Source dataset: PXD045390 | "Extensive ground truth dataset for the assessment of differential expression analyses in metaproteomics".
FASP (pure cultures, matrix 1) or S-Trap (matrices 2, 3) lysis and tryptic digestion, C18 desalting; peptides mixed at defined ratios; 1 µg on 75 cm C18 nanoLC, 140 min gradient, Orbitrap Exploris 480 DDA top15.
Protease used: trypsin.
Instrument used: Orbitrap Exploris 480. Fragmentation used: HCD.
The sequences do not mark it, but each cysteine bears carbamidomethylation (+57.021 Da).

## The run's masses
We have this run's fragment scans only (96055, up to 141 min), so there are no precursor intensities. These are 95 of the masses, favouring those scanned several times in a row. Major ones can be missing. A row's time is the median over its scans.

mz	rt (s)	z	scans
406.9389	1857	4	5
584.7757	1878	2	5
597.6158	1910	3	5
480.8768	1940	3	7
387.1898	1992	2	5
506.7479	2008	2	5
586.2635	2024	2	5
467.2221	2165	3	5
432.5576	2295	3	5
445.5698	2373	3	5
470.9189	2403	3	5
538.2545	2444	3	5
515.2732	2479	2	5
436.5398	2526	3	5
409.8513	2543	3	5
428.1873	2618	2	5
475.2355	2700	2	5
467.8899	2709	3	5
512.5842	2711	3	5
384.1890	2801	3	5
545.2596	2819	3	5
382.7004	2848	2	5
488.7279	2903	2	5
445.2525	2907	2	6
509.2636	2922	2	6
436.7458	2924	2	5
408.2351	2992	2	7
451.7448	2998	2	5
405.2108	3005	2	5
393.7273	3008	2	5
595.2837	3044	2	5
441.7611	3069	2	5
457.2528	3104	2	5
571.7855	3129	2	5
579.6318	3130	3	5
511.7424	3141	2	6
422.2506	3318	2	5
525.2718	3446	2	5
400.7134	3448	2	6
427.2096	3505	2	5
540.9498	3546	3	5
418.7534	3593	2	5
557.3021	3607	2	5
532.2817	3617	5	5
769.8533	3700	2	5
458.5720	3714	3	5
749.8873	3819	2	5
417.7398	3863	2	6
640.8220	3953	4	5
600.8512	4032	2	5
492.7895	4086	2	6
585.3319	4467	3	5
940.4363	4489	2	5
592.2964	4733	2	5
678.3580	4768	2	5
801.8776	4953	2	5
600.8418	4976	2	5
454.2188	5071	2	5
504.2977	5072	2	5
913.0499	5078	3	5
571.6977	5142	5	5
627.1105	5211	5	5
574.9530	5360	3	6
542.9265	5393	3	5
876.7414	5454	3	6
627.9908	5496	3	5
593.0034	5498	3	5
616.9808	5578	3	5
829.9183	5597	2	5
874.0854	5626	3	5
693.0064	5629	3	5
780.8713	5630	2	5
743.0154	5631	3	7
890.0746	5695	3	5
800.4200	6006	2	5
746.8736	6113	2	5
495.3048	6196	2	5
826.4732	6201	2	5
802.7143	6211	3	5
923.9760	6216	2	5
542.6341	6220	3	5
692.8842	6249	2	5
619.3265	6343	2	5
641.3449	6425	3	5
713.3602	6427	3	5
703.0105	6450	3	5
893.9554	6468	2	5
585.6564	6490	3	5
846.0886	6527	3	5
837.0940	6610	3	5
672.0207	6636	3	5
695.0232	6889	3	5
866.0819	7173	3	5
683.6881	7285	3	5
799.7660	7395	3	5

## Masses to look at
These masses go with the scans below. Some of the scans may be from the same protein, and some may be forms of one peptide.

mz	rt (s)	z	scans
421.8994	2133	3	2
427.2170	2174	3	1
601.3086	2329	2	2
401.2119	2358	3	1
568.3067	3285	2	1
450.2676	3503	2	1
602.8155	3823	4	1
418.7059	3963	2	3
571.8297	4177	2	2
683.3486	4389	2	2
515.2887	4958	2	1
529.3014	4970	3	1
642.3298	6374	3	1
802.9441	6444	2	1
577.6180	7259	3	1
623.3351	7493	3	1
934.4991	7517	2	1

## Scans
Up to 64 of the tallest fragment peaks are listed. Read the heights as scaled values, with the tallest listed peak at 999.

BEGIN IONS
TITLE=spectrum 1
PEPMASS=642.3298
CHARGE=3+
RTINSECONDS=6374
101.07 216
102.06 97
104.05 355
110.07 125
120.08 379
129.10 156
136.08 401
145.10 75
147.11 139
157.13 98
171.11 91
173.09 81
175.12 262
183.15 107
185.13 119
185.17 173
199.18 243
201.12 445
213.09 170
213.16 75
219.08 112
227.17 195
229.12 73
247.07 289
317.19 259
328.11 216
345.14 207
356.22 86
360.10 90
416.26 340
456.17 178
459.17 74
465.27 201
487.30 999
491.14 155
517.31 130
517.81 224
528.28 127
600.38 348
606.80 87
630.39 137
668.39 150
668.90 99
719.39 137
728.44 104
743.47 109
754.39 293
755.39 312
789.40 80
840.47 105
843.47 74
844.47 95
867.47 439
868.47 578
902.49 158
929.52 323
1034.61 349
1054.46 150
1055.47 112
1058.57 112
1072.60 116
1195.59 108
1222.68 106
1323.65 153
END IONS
Fragment assignments: 175.12 y1, 317.19 y3, 517.31 y5, 630.39 y6, 743.47 y7, 1034.61 y10, 517.81 y10^2+, 1222.68 y12, 668.39 y13^2+, 247.07 b2, 491.14 b4, 219.08 a2, 360.10 int. DED, 459.17 int. DEDV, 102.06 immonium E, 104.05 immonium M, 110.07 immonium H
First choice: MDEDVLSTPGHLISLAAR
Confidence: highly likely
Runners-up: none in contention
Probable second peptide in the scan: IGLDHFALPDDQLAVAAR (3+, m/z 641.34): 171.11 b2, 416.26 y4, 487.30 y5, 600.38 y6, 728.44 y7, 754.39 b7, 867.47 b8

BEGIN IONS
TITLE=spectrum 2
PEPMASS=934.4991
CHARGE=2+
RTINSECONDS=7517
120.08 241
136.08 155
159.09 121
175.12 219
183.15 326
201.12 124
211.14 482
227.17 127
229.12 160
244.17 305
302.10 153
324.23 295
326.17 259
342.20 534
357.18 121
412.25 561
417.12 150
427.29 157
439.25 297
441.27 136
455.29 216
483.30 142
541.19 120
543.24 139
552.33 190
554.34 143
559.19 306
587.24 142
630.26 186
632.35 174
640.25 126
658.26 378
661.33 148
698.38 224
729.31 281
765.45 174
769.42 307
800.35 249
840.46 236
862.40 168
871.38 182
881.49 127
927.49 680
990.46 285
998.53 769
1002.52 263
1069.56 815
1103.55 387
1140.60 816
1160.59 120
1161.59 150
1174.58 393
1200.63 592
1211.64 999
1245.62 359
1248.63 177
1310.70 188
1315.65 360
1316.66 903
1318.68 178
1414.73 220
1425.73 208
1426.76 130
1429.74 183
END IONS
Fragment assignments: 175.12 y1, 632.35 y5, 862.40 y7, 990.46 y8, 1103.55 y9, 1174.58 y10, 1245.62 y11, 1316.66 y12, 1429.74 y13, 229.12 b2, 326.17 b3, 439.25 b4, 552.33 b5, 765.45 b8, 201.12 a2, 324.23 int. PLI, 357.18 int. LQD, 159.09 immonium W
First choice: LDPLIAAALQDDWALSR
Confidence: almost certain
Runners-up: none in contention

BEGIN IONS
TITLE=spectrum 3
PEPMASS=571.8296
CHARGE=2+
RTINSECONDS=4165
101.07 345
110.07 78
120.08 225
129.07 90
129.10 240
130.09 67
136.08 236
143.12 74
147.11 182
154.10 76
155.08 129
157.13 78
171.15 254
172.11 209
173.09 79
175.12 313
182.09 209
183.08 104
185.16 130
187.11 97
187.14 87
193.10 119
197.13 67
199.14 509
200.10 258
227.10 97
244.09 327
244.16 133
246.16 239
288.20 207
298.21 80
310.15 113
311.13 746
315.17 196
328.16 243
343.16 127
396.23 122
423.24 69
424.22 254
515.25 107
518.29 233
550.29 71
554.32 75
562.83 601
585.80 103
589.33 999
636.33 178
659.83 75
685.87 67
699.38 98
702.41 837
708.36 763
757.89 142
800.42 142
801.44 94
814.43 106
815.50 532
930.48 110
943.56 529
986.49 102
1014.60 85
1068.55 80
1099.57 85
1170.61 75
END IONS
Fragment assignments: 175.12 y1, 288.20 y2, 518.29 y4, 589.33 y5, 702.41 y6, 815.50 y7, 943.56 y8, 1014.60 y9, 200.10 b2, 328.16 b3, 182.09 b2-18, 183.08 b2-17, 310.15 b3-18, 311.13 b3-17, 423.24 b4-18, 424.22 b4-17, 101.07 a1, 172.11 a2, 562.83 prec-18^2+, 155.08 int. AT-18, 173.09 int. AT, 298.21 int. LIA
First choice: QAQLIATELR
Confidence: almost certain
Runners-up: none in contention

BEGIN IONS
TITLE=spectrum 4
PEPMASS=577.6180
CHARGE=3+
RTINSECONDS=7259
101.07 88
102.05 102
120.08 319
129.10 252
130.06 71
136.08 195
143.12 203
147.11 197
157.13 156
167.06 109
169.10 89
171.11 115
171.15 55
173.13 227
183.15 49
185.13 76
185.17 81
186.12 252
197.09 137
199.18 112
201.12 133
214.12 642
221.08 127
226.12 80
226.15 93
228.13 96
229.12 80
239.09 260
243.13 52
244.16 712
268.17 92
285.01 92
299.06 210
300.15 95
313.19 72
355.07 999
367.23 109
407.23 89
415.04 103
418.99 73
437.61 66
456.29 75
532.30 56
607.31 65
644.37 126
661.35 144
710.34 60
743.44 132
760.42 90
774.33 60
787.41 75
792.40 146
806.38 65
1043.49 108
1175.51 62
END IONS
Fragment assignments: no assignments
First choice: unidentified

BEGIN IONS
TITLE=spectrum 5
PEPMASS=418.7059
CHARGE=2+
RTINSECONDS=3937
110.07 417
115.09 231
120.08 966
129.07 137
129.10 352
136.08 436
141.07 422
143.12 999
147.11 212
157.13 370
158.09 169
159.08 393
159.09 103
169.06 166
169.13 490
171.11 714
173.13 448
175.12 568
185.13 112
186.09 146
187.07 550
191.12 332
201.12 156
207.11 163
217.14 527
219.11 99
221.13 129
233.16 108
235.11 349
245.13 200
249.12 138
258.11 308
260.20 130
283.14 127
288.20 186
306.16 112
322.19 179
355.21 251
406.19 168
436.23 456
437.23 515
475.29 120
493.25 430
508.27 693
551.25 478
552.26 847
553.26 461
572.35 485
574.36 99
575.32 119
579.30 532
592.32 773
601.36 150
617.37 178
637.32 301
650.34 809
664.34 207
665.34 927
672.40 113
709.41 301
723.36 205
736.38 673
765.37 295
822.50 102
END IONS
Fragment assignments: 175.12 y1, 322.19 y2, 508.27 y3, 579.30 y4, 650.34 y5, 765.37 y6, 187.07 b2, 258.11 b3, 158.09 y1-17, 169.06 b2-18, 159.08 a2, 120.08 immonium F, 159.09 immonium W
First choice: ADAAWFR
Confidence: almost certain
Runners-up: none in contention

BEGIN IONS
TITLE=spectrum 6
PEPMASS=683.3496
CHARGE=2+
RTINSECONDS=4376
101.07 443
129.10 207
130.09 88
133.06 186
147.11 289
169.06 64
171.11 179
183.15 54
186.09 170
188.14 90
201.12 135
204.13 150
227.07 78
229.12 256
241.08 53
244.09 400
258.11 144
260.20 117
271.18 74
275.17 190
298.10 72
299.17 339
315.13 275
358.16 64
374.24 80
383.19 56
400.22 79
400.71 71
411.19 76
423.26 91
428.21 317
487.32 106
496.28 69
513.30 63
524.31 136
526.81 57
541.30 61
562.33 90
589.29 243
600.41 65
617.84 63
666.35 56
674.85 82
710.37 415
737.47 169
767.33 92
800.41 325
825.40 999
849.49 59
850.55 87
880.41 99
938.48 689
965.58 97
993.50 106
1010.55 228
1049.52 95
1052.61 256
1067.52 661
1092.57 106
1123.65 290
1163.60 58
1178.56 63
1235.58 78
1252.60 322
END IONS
Fragment assignments: 147.11 y1, 260.20 y2, 423.26 y3, 524.31 y4, 710.37 y6, 825.40 y7, 938.48 y8, 1067.52 y9, 1252.60 y11, 171.11 b2, 299.17 b3, 428.21 b4, 541.30 b5, 129.10 y1-18, 130.09 y1-17, 1049.52 y9-18, 1178.56 y10-17, 589.29 y10-18^2+, 1235.58 y11-17, 411.19 b4-17, 271.18 a3, 400.22 a4, 513.30 a5, 186.09 int. GQ, 201.12 int. ID-28, 229.12 int. ID, 258.11 int. QE, 315.13 int. GQE, 358.16 int. EID, 101.07 immonium Q
First choice: LGQEIDGETYLK
Confidence: highly likely
Runners-up: none in contention

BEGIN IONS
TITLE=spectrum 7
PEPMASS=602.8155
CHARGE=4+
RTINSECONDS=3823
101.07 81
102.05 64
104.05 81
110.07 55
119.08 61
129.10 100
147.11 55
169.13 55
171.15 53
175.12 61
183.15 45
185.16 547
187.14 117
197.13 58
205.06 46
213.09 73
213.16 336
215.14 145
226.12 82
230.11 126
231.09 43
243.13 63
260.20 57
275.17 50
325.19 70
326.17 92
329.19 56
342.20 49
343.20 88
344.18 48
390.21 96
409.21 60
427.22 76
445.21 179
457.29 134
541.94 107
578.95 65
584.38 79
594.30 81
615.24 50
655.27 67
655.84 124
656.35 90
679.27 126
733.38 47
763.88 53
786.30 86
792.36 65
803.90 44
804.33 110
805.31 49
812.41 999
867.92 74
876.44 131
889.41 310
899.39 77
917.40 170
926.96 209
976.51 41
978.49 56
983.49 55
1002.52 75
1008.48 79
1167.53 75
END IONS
Fragment assignments: 175.12 y1, 329.19 y3, 457.29 y4, 655.84 y12^2+, 763.88 y14^2+, 812.41 y15^2+, 541.94 y15^3+, 876.44 y16^2+, 926.96 y17^2+, 983.49 y18^2+, 213.16 b2, 342.20 b3, 803.90 y15-17^2+, 867.92 y16-17^2+, 185.16 a2, 187.14 int. TL-28, 197.13 int. TL-18, 213.09 int. PD, 215.14 int. TL, 226.12 int. QP, 230.11 int. TQ, 243.13 int. LE, 325.19 int. LTQ-18, 326.17 int. LET-18, 343.20 int. LTQ, 344.18 int. LET, 101.07 immonium Q, 102.05 immonium E
First choice: VLETLTQPSEPDREIGADKPGR
Confidence: almost certain
Runners-up: none in contention

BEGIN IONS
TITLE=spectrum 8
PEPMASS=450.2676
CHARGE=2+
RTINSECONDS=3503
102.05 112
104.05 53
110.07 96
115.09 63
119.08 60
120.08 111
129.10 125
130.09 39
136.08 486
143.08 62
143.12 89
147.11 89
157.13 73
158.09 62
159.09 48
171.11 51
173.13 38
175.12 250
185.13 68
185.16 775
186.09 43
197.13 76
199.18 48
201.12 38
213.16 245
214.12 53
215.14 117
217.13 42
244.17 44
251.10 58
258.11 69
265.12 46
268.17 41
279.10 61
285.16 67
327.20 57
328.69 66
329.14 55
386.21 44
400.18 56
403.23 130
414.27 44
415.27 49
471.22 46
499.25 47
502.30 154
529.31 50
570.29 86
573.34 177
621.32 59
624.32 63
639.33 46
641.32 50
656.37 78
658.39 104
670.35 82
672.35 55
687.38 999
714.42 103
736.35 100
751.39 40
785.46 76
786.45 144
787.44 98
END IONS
Fragment assignments: 175.12 y1, 403.23 y3, 502.30 y4, 573.34 y5, 687.38 y6, 786.45 y7, 213.16 b2, 327.20 b3, 158.09 y1-17, 670.35 y6-17, 185.16 a2, 143.12 int. AV-28, 171.11 int. AV, 186.09 int. NA, 214.12 int. VN, 285.16 int. VNA
First choice: LVNAVLDR
Confidence: almost certain
Runners-up: none in contention

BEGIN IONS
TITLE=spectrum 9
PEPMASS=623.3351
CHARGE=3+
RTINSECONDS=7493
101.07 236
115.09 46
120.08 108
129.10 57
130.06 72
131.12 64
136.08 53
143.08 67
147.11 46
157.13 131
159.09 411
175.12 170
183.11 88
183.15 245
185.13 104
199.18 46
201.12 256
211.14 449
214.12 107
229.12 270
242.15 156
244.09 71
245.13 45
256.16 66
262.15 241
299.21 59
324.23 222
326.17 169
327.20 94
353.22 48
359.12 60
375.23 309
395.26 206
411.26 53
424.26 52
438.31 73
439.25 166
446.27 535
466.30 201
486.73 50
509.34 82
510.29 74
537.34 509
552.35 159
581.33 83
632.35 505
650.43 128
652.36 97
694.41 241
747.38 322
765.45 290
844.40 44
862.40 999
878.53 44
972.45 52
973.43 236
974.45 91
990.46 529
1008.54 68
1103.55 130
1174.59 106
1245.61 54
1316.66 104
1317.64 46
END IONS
The same neutral mass as scan 2, in a different charge state and at about the same time. Recurring here: scan 2's y1, y5, y7, y8, y9, y10, y11 and y12.
Fragment assignments: 175.12 y1, 262.15 y2, 375.23 y3, 446.27 y4, 632.35 y5, 747.38 y6, 862.40 y7, 990.46 y8, 1103.55 y9, 1174.59 y10, 1245.61 y11, 1316.66 y12, 229.12 b2, 326.17 b3, 439.25 b4, 694.41 b7, 765.45 b8, 878.53 b9, 245.13 y2-17, 844.40 y7-18, 972.45 y8-18, 973.43 y8-17, 486.73 y8-18^2+, 201.12 a2, 411.26 a4, 115.09 int. AA-28, 143.08 int. AA, 157.13 int. IA-28, 183.15 int. PL-28, 185.13 int. IA, 211.14 int. PL, 214.12 int. AAA, 242.15 int. LQ, 244.09 int. QD, 256.16 int. IAA, 324.23 int. PLI, 327.20 int. IAAA, 359.12 int. QDD, 395.26 int. PLIA, 466.30 int. PLIAA, 537.34 int. PLIAAA, 101.07 immonium Q, 159.09 immonium W
First choice: LDPLIAAALQDDWALSR
Confidence: almost certain
Runners-up: none in contention

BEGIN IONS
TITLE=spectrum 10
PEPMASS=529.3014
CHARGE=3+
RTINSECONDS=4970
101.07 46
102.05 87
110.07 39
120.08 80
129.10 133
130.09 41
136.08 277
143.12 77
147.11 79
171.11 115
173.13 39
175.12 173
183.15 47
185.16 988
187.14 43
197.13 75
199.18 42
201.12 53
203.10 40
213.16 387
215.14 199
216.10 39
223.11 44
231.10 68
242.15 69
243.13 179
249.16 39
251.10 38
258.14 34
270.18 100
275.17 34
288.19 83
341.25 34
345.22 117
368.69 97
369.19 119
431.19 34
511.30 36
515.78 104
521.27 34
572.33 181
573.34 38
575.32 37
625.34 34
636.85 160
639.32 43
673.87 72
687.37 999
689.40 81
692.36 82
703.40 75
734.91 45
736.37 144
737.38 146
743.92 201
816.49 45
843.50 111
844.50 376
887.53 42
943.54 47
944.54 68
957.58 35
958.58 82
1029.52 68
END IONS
Fragment assignments: 175.12 y1, 345.22 y3, 515.78 y9^2+, 572.33 y10^2+, 636.85 y11^2+, 687.37 y12^2+, 743.92 y13^2+, 213.16 b2, 734.91 y13-18^2+, 185.16 a2, 143.12 int. VA-28, 171.11 int. VA, 187.14 int. LT-28, 197.13 int. LT-18, 203.10 int. TE-28, 215.14 int. LT, 231.10 int. TE, 243.13 int. EL, 102.05 immonium E
First choice: VLTELTALREDVAR
Confidence: almost certain
Runners-up: none in contention

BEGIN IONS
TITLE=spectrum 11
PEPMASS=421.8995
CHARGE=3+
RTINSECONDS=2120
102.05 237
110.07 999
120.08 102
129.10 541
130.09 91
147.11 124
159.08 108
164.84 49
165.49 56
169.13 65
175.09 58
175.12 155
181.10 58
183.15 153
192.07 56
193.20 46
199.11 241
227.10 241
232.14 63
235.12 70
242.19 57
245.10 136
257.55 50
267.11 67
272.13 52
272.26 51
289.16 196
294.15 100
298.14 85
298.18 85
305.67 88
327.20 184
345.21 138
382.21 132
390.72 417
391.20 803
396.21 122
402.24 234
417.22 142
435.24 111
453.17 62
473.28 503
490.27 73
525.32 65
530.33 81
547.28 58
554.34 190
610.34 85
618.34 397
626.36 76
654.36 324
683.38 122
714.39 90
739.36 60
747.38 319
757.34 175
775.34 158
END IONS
Fragment assignments: 175.12 y1, 289.16 y2, 402.24 y3, 473.28 y4, 610.34 y5, 305.67 y5^2+, 159.08 b2, 525.32 b5, 654.36 b6, 396.21 b7^2+, 272.13 y2-17, 626.36 a6, 102.05 immonium E, 110.07 immonium H
First choice: TGRPIEHAINR
Confidence: highly likely
Runners-up: none in contention

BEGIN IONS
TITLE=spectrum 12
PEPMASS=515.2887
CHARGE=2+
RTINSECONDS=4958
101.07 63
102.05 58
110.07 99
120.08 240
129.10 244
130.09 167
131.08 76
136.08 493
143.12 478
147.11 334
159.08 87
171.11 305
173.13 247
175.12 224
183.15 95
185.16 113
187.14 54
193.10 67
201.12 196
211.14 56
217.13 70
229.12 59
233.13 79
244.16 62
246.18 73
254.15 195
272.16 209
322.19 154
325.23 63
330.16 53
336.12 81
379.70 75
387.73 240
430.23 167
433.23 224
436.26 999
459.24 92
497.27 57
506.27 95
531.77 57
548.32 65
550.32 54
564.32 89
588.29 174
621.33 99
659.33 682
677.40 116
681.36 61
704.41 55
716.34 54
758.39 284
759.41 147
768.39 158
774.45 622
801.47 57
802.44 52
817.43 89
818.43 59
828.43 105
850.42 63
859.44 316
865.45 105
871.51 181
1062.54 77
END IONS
Fragment assignments: 175.12 y1, 322.19 y2, 564.32 y4, 677.40 y5, 774.45 y6, 387.73 y6^2+, 871.51 y7, 436.26 y7^2+, 159.08 b2, 131.08 a2, 550.32 int. PPLIE, 102.05 immonium E, 120.08 immonium F
First choice: ASPPLIEFR
Confidence: highly likely
Runners-up: none in contention

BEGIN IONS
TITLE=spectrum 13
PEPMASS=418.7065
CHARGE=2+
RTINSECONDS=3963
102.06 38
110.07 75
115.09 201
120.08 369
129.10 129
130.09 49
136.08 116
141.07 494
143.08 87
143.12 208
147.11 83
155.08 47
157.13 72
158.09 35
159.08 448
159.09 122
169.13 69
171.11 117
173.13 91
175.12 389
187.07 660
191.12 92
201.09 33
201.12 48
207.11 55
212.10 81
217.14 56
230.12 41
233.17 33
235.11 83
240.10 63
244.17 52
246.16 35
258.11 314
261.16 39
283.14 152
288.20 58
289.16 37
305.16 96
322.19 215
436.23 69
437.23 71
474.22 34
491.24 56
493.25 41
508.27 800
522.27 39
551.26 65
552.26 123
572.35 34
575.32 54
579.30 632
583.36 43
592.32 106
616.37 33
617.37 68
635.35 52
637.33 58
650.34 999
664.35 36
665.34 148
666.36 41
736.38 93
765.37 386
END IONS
The same precursor as scan 5 and at about the same time. Recurring here: that scan's b2, b3, y1, y2, y3, y4, y5 and y6.
Fragment assignments: 175.12 y1, 322.19 y2, 508.27 y3, 579.30 y4, 650.34 y5, 765.37 y6, 187.07 b2, 258.11 b3, 158.09 y1-17, 305.16 y2-17, 491.24 y3-17, 240.10 b3-18, 159.08 a2, 230.12 a3, 115.09 int. AA-28, 143.08 int. AA, 120.08 immonium F, 159.09 immonium W
First choice: ADAAWFR
Confidence: almost certain
Runners-up: none in contention

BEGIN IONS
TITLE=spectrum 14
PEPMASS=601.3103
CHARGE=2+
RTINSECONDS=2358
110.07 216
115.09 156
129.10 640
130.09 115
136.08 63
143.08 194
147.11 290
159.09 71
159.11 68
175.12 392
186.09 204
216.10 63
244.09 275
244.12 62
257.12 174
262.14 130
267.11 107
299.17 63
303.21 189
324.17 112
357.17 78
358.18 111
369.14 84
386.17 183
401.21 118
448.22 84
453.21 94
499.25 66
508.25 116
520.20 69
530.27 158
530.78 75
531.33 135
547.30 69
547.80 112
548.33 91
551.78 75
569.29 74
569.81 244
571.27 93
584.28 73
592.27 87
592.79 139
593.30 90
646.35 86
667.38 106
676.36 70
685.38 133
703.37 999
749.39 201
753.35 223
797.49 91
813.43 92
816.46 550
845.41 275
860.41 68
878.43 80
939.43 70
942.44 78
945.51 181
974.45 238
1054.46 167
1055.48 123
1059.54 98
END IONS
Fragment assignments: 175.12 y1, 303.21 y2, 531.33 y4, 646.35 y5, 703.37 y6, 816.46 y7, 945.51 y8, 1059.54 y9, 530.27 y9^2+, 143.08 b2, 257.12 b3, 386.17 b4, 499.25 b5, 369.14 b4-17, 115.09 a2, 592.79 prec-17^2+, 357.17 int. NEL
First choice: AANELGDVEKR
Confidence: almost certain
Runners-up: none in contention
Probable second peptide in the scan: RPSPEGEWDK (2+, m/z 600.78): 147.11 y1, 262.14 y2, 448.22 y3, 753.35 b7, 939.43 b8, 1054.46 b9

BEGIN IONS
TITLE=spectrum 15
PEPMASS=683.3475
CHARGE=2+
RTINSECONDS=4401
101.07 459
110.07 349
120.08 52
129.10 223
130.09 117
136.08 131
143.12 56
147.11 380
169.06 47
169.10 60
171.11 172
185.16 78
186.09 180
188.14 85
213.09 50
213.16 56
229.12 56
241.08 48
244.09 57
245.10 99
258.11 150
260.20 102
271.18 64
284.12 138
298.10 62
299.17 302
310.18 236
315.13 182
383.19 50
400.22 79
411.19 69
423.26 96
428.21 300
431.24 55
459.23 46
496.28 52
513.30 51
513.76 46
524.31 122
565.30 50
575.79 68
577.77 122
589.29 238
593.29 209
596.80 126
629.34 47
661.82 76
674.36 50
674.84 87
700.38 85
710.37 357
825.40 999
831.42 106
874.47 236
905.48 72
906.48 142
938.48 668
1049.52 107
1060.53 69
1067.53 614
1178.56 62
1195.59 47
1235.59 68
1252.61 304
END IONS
Same precursor as scan 6 and at about the same time. Recurring here: scan 6's y2, y3, y4, y6, y7, y8, y9 and y11.
Fragment assignments: 147.11 y1, 260.20 y2, 423.26 y3, 524.31 y4, 710.37 y6, 825.40 y7, 938.48 y8, 1067.53 y9, 1195.59 y10, 1252.61 y11, 171.11 b2, 299.17 b3, 428.21 b4, 129.10 y1-18, 130.09 y1-17, 1049.52 y9-18, 1178.56 y10-17, 589.29 y10-18^2+, 1235.59 y11-17, 411.19 b4-17, 143.12 a2, 271.18 a3, 400.22 a4, 674.84 prec-17^2+, 186.09 int. GQ, 229.12 int. ID, 258.11 int. QE, 315.13 int. GQE, 101.07 immonium Q, 136.08 immonium Y
First choice: LGQEIDGETYLK
Confidence: highly likely
Runners-up: none in contention

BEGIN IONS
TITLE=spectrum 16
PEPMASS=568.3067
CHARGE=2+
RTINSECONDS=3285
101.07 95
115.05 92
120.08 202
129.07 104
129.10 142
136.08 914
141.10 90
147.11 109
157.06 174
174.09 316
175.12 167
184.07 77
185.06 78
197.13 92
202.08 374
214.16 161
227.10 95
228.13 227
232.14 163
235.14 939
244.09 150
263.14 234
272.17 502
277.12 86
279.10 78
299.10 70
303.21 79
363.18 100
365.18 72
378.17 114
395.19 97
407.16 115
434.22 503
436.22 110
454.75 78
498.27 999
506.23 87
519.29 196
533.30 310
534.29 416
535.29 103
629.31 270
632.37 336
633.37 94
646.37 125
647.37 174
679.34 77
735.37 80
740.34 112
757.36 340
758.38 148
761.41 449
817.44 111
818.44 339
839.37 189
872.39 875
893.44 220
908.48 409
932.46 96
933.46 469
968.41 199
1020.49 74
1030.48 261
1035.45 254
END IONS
Fragment assignments: 147.11 y1, 303.21 y2, 519.29 y4, 632.37 y5, 761.41 y6, 908.48 y7, 454.75 y7^2+, 129.07 b2, 228.13 b3, 129.10 y1-18, 101.07 a2, 120.08 immonium F
First choice: AGVFEITDRK
Confidence: almost certain
Runners-up: none in contention
Probable second peptide in the scan: NSDGNLVAMGR (2+, m/z 567.27): 175.12 y1, 202.08 b2, 232.14 y2, 363.18 y3, 434.22 y4, 646.37 y6, 817.44 y8, 932.46 y9

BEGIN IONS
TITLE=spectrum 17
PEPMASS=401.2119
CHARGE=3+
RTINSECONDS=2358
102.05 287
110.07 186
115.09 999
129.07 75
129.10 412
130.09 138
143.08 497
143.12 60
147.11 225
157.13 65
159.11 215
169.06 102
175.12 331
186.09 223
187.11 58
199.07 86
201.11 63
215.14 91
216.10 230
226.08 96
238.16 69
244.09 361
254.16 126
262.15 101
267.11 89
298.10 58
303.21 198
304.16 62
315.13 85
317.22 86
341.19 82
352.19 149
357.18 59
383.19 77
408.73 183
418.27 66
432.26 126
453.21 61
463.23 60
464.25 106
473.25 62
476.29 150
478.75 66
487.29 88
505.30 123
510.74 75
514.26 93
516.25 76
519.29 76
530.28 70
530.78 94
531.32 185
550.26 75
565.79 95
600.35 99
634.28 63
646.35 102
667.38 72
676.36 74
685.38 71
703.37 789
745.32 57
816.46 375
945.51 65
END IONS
The same neutral mass as scan 14, in a different charge state and at about the same time. The peaks in common include that scan's y1, y2, y4, y5, y6, y7, y8 and y9^2+.
Fragment assignments: 175.12 y1, 303.21 y2, 432.26 y3, 531.32 y4, 646.35 y5, 703.37 y6, 352.19 y6^2+, 816.46 y7, 408.73 y7^2+, 945.51 y8, 473.25 y8^2+, 530.28 y9^2+, 565.79 y10^2+, 143.08 b2, 514.26 b10^2+, 464.25 y8-18^2+, 115.09 a2, 186.09 int. AN, 216.10 int. NE-28, 226.08 int. NE-18, 244.09 int. NE, 315.13 int. ANE, 357.18 int. NEL, 102.05 immonium E
First choice: AANELGDVEKR
Confidence: almost certain
Runners-up: none in contention

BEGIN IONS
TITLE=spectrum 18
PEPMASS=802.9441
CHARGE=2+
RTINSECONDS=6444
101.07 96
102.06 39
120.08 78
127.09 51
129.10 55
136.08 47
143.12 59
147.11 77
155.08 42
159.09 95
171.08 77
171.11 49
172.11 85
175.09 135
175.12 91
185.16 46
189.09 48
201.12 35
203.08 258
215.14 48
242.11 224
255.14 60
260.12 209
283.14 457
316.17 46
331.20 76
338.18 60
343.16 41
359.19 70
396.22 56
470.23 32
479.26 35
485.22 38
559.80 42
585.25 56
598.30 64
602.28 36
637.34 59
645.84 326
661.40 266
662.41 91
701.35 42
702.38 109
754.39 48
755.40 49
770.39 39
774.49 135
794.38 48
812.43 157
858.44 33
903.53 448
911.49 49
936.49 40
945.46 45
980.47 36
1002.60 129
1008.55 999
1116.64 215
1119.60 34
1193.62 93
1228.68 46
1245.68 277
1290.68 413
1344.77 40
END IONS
Fragment assignments: 175.12 y1, 338.18 y2, 661.40 y5, 774.49 y6, 903.53 y7, 1002.60 y8, 1116.64 y9, 1245.68 y10, 1344.77 y11, 189.09 b2, 260.12 b3, 359.19 b4, 602.28 b6, 701.35 b7, 171.08 b2-18, 242.11 b3-18, 470.23 b5-18, 585.25 b6-17, 331.20 a4, 343.16 int. VEN, 102.06 immonium E, 136.08 immonium Y
First choice: TSAVENVELPLIYR as its M+1 isotope
Confidence: almost certain
Runners-up: none in contention

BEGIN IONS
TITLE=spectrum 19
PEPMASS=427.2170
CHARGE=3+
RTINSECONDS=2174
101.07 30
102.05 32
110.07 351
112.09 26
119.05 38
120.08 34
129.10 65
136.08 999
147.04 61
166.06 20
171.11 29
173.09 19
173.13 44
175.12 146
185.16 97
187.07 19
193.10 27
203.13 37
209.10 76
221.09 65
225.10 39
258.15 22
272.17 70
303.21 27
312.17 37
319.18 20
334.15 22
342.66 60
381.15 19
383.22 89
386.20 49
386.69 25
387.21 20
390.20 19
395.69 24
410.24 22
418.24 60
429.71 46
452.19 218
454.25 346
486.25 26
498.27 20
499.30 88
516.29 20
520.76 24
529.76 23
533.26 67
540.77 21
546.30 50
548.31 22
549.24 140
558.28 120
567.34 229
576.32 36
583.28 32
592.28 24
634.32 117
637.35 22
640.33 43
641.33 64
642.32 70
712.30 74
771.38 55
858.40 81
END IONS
Fragment assignments: no assignments
First choice: unidentified

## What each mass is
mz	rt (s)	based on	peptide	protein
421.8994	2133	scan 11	TGRPIEHAINR	Transcriptional regulator (Q1M8R7)
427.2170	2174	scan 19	unknown	-
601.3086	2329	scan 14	AANELGDVEKR	Transmembrane protein (Q1MFU5)
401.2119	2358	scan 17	AANELGDVEKR	Transmembrane protein (Q1MFU5)
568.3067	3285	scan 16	AGVFEITDRK	nusB
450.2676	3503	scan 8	LVNAVLDR	nusB
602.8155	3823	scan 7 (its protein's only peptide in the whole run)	VLETLTQPSEPDREIGADKPGR	Host attachment protein (Q1MJ80) (rests on one peptide)
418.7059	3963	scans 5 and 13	ADAAWFR	nusB
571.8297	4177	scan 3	QAQLIATELR	Transcriptional regulator (Q1M8R7)
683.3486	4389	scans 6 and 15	LGQEIDGETYLK	nusB
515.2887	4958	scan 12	ASPPLIEFR	ATP-binding component of ABC transporter (Q1MGR4)
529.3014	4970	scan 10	VLTELTALREDVAR	Transmembrane protein (Q1MFU5)
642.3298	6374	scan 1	MDEDVLSTPGHLISLAAR	-
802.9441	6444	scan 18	TSAVENVELPLIYR as its M+1 isotope	ATP-binding component of ABC transporter (Q1MGR4)
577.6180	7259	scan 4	unknown	-
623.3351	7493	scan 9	LDPLIAAALQDDWALSR	nusB
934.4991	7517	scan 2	LDPLIAAALQDDWALSR	nusB

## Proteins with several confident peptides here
- Scans 2, 5, 6, 8, 9, 13, 15 and 16: 5 peptides of Transcription antitermination protein NusB (nusB, Q1MIT2, Rhizobium johnstonii). These scans cover residues 49-67, 80-96, 107-116 and 142-149 of its 160 residues.
- Scans 3 and 11: 2 peptides of Transcriptional regulator (pRL90109, Q1M8R7, Rhizobium johnstonii). These scans cover residues 260-270 and 320-329 of its 334 residues.
- Scans 10, 14 and 17: 2 peptides of Transmembrane protein (RL2689, Q1MFU5, Rhizobium johnstonii). These scans cover residues 15-25 and 154-167 of its 176 residues.
- Scans 12 and 18: 2 peptides of ATP-binding component of ABC transporter (RL2365, Q1MGR4, Rhizobium johnstonii). These scans cover residues 2-10 and 103-116 of its 238 residues.